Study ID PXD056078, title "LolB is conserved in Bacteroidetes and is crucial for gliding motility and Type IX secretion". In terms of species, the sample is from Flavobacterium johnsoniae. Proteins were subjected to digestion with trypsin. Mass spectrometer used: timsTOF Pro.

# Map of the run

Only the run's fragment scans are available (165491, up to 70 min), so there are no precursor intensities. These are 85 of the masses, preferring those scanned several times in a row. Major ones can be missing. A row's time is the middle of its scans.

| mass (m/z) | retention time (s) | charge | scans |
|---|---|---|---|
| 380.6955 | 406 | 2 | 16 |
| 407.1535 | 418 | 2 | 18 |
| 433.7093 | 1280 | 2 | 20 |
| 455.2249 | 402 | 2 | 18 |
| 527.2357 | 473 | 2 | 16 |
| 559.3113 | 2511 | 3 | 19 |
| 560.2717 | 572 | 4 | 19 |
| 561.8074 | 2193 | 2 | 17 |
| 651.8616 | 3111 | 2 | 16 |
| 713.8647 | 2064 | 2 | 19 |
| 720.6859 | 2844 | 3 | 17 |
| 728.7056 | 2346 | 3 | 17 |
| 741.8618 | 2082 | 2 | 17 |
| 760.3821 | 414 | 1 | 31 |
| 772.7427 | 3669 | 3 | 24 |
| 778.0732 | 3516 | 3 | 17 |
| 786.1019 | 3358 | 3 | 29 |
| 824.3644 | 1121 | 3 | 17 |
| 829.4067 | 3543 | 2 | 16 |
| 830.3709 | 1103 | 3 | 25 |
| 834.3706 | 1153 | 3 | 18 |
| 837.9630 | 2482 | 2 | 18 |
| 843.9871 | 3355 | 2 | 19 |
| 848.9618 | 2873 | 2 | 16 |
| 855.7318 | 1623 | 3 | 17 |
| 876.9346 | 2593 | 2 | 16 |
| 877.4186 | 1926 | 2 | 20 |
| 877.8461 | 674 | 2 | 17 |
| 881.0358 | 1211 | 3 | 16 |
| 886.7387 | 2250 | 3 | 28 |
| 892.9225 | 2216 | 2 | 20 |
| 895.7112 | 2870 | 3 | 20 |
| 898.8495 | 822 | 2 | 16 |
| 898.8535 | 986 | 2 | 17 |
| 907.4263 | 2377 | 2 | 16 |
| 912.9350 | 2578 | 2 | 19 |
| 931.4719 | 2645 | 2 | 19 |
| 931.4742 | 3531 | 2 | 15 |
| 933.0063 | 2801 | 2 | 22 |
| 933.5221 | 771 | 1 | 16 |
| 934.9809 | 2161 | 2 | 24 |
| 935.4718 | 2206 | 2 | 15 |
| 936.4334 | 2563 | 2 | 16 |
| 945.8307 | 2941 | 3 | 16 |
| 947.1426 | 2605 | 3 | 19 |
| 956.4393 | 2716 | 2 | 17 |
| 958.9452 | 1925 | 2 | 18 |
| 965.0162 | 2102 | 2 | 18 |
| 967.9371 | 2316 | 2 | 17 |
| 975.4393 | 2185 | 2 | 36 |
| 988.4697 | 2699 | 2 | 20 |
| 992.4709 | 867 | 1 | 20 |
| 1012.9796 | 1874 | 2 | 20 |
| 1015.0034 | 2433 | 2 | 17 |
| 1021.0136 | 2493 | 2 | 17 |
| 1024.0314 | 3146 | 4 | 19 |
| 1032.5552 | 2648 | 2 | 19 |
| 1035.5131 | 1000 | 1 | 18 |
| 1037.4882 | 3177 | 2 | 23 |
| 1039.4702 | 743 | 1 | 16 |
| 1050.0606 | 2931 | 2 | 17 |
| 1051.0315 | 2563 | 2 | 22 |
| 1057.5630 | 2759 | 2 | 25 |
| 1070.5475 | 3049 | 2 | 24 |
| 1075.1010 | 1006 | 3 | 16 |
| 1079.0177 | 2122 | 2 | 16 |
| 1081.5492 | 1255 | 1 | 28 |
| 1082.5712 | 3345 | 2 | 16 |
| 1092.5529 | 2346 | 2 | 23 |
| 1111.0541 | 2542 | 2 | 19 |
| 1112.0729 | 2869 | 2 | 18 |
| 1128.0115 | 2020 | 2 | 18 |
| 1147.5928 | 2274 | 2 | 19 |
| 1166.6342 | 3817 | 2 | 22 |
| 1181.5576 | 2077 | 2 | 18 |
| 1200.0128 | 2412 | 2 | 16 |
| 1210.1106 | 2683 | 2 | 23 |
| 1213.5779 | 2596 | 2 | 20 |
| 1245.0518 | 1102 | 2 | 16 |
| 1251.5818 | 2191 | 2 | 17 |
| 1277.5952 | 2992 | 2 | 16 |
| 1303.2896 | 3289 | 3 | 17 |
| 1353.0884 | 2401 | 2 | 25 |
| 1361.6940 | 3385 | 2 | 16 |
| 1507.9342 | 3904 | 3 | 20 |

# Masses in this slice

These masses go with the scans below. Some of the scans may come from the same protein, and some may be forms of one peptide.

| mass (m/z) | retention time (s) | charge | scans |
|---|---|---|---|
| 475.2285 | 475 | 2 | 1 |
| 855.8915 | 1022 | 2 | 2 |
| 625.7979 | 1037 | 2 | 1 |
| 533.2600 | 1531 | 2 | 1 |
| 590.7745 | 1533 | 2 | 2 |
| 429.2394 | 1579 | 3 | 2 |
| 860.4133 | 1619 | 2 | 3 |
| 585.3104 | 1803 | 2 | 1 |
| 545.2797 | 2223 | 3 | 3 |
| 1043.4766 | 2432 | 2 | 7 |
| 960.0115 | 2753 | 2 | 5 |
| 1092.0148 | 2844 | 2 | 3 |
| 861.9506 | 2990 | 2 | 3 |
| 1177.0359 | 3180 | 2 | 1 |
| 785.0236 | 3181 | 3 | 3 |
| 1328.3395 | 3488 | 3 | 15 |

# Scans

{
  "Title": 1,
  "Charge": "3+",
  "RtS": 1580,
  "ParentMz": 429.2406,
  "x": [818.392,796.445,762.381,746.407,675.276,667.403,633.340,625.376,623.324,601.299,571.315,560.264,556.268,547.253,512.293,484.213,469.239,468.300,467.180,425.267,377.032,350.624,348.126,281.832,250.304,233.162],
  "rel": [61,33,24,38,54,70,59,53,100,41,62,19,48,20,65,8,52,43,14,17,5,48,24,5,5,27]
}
Labelled peaks: 425.267 y(3) +HLR; 512.293 y(4) +S; 625.376 y(5) +I; 796.445 y(7) +NG; 233.162 a(2)
Proposed sequence: LFTQNGISHLR
Match confidence: 90%
Source protein: DUF2975 domain-containing protein (SAMN05444388_1134, A0A1M5U531)

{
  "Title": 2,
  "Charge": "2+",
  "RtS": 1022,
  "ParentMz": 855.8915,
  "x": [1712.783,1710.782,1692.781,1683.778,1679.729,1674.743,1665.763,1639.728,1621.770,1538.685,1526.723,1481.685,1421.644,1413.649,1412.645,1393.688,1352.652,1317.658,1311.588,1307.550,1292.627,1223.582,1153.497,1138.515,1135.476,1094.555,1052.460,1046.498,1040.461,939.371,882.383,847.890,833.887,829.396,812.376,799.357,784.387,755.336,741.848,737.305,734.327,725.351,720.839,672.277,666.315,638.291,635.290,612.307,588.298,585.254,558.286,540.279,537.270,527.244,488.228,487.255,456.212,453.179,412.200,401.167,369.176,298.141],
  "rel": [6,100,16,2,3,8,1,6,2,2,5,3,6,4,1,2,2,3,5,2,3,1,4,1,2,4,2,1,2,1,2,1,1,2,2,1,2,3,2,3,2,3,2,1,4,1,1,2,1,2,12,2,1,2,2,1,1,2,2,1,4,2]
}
Labelled peaks: 1311.588 b(12); 1421.644 b(14)-18
Proposed sequence: GDPDFVGHRSENAGPR
Match confidence: 60%
Source protein: TonB-dependent receptor (BKM63_07215, A0A1J7CM89), if the peptide is right

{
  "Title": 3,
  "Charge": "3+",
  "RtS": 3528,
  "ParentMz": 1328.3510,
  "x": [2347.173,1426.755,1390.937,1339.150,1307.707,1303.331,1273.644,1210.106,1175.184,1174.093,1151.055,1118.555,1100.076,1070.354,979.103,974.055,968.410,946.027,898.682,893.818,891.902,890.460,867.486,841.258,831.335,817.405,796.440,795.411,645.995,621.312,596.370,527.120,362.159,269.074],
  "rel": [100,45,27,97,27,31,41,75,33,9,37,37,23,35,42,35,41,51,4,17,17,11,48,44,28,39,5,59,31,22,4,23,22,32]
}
Labelled peaks: none
Proposed sequence: no confident match

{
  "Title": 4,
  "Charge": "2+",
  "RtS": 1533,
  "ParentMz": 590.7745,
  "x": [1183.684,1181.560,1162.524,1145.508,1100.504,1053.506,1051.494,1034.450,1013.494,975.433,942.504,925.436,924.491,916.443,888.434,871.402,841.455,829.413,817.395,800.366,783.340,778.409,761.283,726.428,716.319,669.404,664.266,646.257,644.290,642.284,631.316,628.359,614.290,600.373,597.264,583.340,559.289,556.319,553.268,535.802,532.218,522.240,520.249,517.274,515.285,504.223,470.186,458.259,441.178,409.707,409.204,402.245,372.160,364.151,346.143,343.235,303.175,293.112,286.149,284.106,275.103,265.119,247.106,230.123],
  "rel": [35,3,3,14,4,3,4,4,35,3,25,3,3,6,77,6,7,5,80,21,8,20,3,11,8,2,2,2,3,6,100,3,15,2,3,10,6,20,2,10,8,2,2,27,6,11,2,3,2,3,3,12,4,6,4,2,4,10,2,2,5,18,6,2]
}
Labelled peaks: 303.175 y(2) +QR; 402.245 y(3) +V; 517.274 y(4) +D; 631.316 y(5) +N; 817.395 y(6) +W; 409.204 y(6)(2+); 888.434 y(7) +A; 1051.494 y(8) +Y; 293.112 b(2) +EY; 364.151 b(3) +A; 664.266 b(5) +WN; 286.149 y(2)-17; 614.290 y(5)-17; 800.366 y(6)-17; 871.402 y(7)-17; 275.103 b(2)-18; 346.143 b(3)-18; 532.218 b(4)-18; 646.257 b(5)-18; 761.283 b(6)-18; 265.119 a(2)
Proposed sequence: EYAWNDVQR
Match confidence: 99%
Source protein: DNA gyrase subunit B (gyrB, A0A1M7C1Y7)

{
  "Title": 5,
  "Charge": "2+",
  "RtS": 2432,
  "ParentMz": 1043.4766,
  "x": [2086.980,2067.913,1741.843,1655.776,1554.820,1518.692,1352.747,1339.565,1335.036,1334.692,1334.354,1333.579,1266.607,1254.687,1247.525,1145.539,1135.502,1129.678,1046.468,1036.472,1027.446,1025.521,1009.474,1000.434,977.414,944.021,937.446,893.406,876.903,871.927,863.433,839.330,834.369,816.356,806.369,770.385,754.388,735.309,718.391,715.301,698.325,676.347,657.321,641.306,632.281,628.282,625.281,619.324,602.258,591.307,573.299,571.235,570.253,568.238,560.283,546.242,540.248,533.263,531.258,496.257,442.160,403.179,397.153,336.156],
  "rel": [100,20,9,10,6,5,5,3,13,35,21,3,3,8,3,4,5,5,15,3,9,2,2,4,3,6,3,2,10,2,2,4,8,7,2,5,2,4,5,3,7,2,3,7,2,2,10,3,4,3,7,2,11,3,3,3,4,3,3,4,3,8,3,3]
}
Labelled peaks: none
Proposed sequence: not identified

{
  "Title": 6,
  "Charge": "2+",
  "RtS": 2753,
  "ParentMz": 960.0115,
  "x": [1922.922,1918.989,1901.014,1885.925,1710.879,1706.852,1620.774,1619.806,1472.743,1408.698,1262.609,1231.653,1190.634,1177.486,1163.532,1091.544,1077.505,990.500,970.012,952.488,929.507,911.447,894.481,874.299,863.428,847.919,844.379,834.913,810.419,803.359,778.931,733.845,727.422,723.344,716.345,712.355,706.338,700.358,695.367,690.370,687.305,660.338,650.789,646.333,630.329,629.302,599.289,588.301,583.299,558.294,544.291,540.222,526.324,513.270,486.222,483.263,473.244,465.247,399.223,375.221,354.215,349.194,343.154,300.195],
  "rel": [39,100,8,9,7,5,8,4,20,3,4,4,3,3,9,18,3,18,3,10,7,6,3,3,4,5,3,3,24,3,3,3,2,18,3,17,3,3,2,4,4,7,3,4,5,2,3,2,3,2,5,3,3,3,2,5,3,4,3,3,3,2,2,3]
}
Labelled peaks: 723.344 y(6); 990.500 y(9) +PGL; 1091.544 y(10) +T; 1190.634 y(11) +V; 1472.743 y(14) +PAN; 1619.806 y(15) +F; 810.419 y(15)(2+); 1706.852 y(16) +S; 300.195 b(3) +LVS; 929.507 b(9); 712.355 b(7)-17
Proposed sequence: LVSFPANVTPGLSQADFR
Match confidence: 90%
Source protein: Starch-binding associating with outer membrane (SAMN05444388_11271, A0A1M5TWK2)

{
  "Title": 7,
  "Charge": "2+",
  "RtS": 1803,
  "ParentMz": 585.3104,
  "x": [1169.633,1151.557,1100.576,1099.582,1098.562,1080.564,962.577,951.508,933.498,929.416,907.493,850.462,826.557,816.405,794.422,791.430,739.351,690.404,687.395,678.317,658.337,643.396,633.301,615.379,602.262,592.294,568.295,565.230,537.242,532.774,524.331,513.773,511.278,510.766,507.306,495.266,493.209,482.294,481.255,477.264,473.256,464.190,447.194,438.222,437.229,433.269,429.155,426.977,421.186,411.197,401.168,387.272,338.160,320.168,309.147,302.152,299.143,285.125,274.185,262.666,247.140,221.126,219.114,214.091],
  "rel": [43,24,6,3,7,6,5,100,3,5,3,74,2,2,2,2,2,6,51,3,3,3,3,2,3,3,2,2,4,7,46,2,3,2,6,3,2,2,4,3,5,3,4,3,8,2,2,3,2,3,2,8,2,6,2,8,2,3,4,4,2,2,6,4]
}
Labelled peaks: 274.185 y(2) +VR; 387.272 y(3) +L; 524.331 y(4) +H; 262.666 y(4)(2+); 687.395 y(5) +Y; 850.462 y(6) +Y; 951.508 y(7) +T; 1098.562 y(8) +F; 219.114 b(2) +AF; 507.306 y(4)-17; 933.498 y(7)-18; 1080.564 y(8)-18; 302.152 b(3)-18; 464.190 int. YYH
Proposed sequence: AFTYYHLVR
Match confidence: 99%
Source protein: Starch-binding associating with outer membrane (SAMN05444388_11271, A0A1M5TWK2)

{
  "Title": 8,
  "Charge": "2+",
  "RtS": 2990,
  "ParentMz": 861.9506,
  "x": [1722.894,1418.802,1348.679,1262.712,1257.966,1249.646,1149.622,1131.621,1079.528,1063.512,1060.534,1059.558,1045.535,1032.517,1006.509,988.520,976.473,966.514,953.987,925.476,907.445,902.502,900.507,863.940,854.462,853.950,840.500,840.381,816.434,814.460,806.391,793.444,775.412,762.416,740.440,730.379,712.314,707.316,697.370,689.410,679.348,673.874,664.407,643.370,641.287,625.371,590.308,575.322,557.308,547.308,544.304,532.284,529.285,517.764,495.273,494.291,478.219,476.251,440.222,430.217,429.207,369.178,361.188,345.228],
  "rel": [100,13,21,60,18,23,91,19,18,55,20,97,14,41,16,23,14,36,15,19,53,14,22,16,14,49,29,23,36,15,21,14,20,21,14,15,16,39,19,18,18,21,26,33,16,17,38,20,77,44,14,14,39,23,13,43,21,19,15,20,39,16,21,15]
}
Labelled peaks: 478.219 y(4); 707.316 y(7) +GTA; 806.391 y(8) +V; 907.445 y(9) +T; 1006.509 y(10) +V; 1063.512 y(11) +G; 1348.679 y(14) +TAL; 476.251 b(4); 1045.535 y(11)-18; 529.285 b(5)-18; 1722.894 prec
Proposed sequence: NIFTALGVTVGTAEDSK
Match confidence: 99%
Source protein: DNA gyrase subunit B (gyrB, A0A1M7C1Y7)

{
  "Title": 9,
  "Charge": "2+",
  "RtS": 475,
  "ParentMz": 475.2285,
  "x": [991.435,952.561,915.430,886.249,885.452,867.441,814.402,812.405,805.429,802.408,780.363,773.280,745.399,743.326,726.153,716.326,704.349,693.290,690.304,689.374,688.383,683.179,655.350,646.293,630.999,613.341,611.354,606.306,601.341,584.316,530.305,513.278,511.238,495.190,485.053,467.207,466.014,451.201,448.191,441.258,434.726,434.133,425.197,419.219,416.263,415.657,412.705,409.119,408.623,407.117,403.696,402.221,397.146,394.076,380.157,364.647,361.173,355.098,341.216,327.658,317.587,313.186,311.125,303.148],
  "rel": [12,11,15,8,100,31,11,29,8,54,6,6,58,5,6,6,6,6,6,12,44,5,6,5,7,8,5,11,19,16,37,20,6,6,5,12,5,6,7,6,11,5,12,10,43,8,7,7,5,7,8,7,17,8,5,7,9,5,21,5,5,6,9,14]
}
Labelled peaks: 416.263 y(3) +IQR; 530.305 y(4) +N; 601.341 y(5) +A; 688.383 y(6) +S; 745.399 y(7) +G; 802.408 y(8) +G; 513.278 y(4)-17; 584.316 y(5)-17
Proposed sequence: M[+15.9949]GGSANIQR
Match confidence: 99%
Source protein: DNA gyrase subunit B (gyrB, A0A1M7C1Y7)

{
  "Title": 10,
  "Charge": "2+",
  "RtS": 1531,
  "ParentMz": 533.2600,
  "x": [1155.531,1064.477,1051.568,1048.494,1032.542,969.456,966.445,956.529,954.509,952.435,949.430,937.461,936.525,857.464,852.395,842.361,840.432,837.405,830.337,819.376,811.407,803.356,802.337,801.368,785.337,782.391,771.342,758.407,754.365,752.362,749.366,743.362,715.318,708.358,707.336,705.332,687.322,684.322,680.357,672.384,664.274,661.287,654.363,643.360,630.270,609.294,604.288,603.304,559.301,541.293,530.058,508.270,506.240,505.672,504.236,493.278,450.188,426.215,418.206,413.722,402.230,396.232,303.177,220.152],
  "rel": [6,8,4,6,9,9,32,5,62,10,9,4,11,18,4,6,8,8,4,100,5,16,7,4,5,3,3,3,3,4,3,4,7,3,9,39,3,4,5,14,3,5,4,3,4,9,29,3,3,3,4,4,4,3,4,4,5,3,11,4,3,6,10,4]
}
Labelled peaks: 303.177 y(2) +QR; 418.206 y(3) +D; 604.288 y(4) +W; 705.332 y(5) +T; 819.376 y(6) +N; 966.445 y(7) +F; 687.322 y(5)-18; 801.368 y(6)-18
Proposed sequence: VFNTWDQR
Match confidence: 99%
Source protein: Starch-binding associating with outer membrane (SAMN05444388_11271, A0A1M5TWK2)

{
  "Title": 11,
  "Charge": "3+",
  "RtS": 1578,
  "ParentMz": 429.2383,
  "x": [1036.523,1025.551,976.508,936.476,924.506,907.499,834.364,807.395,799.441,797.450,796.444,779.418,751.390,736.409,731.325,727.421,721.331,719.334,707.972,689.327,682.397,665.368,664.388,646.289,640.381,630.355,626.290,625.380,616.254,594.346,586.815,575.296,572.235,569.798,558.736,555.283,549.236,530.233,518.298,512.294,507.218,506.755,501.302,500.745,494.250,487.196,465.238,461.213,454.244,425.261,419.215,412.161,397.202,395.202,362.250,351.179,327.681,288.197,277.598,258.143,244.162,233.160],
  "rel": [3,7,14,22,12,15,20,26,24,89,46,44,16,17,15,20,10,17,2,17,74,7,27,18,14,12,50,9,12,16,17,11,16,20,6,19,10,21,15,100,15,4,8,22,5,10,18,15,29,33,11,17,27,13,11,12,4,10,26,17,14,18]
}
The same precursor as scan 1 and at about the same time. The peaks in common include scan 1's y(3), y(4), y(5) and y(7).
Labelled peaks: 425.261 y(3) +HLR; 512.294 y(4) +S; 625.380 y(5) +I; 682.397 y(6) +G; 796.444 y(7) +N; 924.506 y(8) +Q; 1025.551 y(9) +T; 586.815 y(10)(2+) +F; 664.388 y(6)-18; 665.368 y(6)-17; 779.418 y(7)-17; 454.244 y(8)-17(2+); 258.143 int. GIS; 395.202 int. GISH
Proposed sequence: LFTQNGISHLR
Match confidence: 99%
Source protein: DUF2975 domain-containing protein (SAMN05444388_1134, A0A1M5U531)

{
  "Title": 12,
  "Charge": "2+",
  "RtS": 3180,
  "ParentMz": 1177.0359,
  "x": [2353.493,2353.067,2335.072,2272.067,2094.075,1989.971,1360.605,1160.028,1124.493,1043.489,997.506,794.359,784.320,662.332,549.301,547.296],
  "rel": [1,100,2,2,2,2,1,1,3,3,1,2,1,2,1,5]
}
Labelled peaks: 547.296 y(4); 662.332 y(5) +D; 1124.493 y(9); 1043.489 b(10); 784.320 b(8)-18; 2353.067 prec
Proposed sequence: GLGEMNAEQLWETTMDPQFR
Match confidence: 60%
Source protein: DNA gyrase subunit B (gyrB, A0A1M7C1Y7), if the peptide is right

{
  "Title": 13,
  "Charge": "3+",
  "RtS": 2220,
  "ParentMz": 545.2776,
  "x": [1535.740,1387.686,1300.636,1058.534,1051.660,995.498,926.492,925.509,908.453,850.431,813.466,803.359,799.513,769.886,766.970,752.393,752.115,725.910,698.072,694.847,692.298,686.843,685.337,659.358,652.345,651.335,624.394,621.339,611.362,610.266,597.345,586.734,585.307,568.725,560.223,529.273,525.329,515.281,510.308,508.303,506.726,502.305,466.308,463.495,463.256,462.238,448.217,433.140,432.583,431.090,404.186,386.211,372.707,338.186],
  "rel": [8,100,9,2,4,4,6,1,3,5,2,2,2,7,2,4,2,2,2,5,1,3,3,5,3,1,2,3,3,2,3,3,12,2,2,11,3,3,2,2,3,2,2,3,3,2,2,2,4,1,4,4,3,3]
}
Labelled peaks: 525.329 y(4); 624.394 y(5) +V; 585.307 y(10)(2+); 1300.636 y(11) +M; 1387.686 y(12) +S; 508.303 y(4)-17; 908.453 y(8)-17; 685.337 y(12)-18(2+); 433.140 int. MGDE
Proposed sequence: VFSMLMGDEVPPRR
Match confidence: 90%
Source protein: DNA gyrase subunit B (gyrB, A0A1M7C1Y7)

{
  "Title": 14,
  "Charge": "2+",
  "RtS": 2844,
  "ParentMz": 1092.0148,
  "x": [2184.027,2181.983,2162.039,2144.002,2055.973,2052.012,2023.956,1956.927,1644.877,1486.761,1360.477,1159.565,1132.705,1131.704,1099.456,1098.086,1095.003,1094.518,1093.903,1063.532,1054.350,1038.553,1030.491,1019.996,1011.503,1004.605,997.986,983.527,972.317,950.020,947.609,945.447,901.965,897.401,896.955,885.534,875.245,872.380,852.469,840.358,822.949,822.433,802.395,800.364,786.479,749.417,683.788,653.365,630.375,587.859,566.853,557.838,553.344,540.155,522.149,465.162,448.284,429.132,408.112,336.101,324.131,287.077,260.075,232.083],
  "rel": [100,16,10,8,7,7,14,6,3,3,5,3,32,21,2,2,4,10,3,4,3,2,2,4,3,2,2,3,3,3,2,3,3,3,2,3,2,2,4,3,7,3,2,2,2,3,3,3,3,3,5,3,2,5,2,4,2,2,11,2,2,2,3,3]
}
Labelled peaks: none
Proposed sequence: unknown

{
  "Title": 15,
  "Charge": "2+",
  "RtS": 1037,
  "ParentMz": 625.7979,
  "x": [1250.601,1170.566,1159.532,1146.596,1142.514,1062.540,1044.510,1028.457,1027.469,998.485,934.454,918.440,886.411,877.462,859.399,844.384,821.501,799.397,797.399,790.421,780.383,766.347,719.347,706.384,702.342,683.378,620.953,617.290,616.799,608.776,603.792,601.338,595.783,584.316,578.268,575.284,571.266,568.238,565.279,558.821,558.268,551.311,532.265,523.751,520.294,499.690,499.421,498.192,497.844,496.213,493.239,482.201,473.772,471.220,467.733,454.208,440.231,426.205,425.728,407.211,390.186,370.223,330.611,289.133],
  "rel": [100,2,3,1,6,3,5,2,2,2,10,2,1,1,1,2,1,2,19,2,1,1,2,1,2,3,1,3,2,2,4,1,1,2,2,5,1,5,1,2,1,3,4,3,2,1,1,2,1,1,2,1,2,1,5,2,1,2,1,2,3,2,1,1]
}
Labelled peaks: 407.211 y(3) +TMR; 520.294 y(4) +I; 797.399 y(6) +NY; 934.454 y(7) +H; 467.733 y(7)(2+); 575.284 y(9)(2+) +SQ; 454.208 b(4); 568.238 b(5) +N; 844.384 b(7) +YI; 289.133 y(2)-17; 390.186 y(3)-17; 780.383 y(6)-17; 1044.510 y(8)-18; 616.799 prec-18(2+); 617.290 prec-17(2+); 1250.601 prec
Proposed sequence: TSQHNYITMR
Match confidence: 99%
Source protein: Starch-binding associating with outer membrane (SAMN05444388_11271, A0A1M5TWK2)

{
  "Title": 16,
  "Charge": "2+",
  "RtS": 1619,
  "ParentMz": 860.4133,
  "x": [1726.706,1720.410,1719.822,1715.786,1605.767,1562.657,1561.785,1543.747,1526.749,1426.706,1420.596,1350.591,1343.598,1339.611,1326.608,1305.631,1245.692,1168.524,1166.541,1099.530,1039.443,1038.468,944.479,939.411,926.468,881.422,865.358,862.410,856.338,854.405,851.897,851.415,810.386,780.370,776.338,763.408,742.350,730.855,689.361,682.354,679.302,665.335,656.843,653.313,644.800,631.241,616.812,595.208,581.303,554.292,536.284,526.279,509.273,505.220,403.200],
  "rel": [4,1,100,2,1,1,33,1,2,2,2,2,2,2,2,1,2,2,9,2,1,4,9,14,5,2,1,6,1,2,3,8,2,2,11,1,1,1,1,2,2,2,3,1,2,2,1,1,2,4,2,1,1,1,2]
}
Labelled peaks: 505.220 y(4); 679.302 y(6) +SS; 776.338 y(7) +P; 939.411 y(8) +Y; 1038.468 y(9) +V; 1166.541 y(10) +Q; 554.292 b(7); 682.354 b(8) +Q; 944.479 b(10) +VY; 1543.747 y(15)-18; 536.284 b(7)-18; 665.335 b(8)-17; 763.408 b(9)-18; 926.468 b(10)-18; 851.415 prec-18(2+); 851.897 prec-17(2+); 1719.822 prec
Proposed sequence: TGPGGALQVYPSSDNEK
Match confidence: 90%
Source protein: Starch-binding associating with outer membrane (SAMN05444388_11271, A0A1M5TWK2)

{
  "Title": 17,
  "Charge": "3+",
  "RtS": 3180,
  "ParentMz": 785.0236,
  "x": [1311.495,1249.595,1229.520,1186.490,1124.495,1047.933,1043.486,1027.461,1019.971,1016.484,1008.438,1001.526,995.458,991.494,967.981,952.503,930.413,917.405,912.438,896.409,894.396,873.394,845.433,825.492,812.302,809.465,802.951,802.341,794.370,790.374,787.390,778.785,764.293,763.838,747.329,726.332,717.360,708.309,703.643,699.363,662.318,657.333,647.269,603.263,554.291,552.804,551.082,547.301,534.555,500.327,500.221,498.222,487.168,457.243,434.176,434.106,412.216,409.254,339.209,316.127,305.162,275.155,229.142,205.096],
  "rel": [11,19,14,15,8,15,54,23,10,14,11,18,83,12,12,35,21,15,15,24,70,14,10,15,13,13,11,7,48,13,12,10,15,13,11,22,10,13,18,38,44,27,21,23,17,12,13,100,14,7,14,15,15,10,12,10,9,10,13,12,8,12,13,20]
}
Labelled peaks: 547.301 y(4); 662.318 y(5) +D; 894.396 y(7) +TM; 995.458 y(8) +T; 1124.495 y(9) +E; 802.341 b(8); 930.413 b(9) +Q; 1043.486 b(10) +L; 305.162 y(2)-17
Proposed sequence: GLGEMNAEQLWETTMDPQFR
Match confidence: 90%
Source protein: DNA gyrase subunit B (gyrB, A0A1M7C1Y7)

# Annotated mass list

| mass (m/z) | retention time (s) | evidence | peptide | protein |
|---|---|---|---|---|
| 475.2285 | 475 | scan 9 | M[+15.9949]GGSANIQR | gyrB |
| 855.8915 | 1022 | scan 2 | GDPDFVGHRSENAGPR (uncertain) | TonB-dependent receptor (A0A1J7CM89), if the peptide is right |
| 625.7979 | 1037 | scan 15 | TSQHNYITMR | Starch-binding associating with outer membrane (A0A1M5TWK2) |
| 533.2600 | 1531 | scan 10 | VFNTWDQR | Starch-binding associating with outer membrane (A0A1M5TWK2) |
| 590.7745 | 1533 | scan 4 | EYAWNDVQR | gyrB |
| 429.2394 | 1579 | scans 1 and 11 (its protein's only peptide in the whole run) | LFTQNGISHLR | DUF2975 domain-containing protein (A0A1M5U531) (rests on one peptide) |
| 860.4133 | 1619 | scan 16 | TGPGGALQVYPSSDNEK | Starch-binding associating with outer membrane (A0A1M5TWK2) |
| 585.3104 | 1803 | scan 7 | AFTYYHLVR | Starch-binding associating with outer membrane (A0A1M5TWK2) |
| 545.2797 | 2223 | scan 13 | VFSMLMGDEVPPRR | gyrB |
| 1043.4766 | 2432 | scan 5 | unknown | - |
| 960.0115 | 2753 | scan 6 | LVSFPANVTPGLSQADFR | Starch-binding associating with outer membrane (A0A1M5TWK2) |
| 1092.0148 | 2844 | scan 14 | unknown | - |
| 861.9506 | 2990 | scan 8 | NIFTALGVTVGTAEDSK | gyrB |
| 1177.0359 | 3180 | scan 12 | GLGEMNAEQLWETTMDPQFR (uncertain) | gyrB, if the peptide is right |
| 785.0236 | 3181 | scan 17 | GLGEMNAEQLWETTMDPQFR | gyrB |
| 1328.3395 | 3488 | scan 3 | unknown | - |

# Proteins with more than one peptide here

- Scans 4, 8, 9, 13 and 17: 5 peptides of DNA gyrase subunit B (gyrB, A0A1M7C1Y7). These scans cover residues 479-495, 558-566, 573-581, 584-603 and 619-632 of its 646 residues. Scan 12 may belong here too.
- Scans 6, 7, 10, 15 and 16: 5 peptides of Starch-binding associating with outer membrane (SAMN05444388_11271, A0A1M5TWK2). These scans cover residues 142-150, 309-316, 332-348, 370-379 and 419-436 of its 506 residues.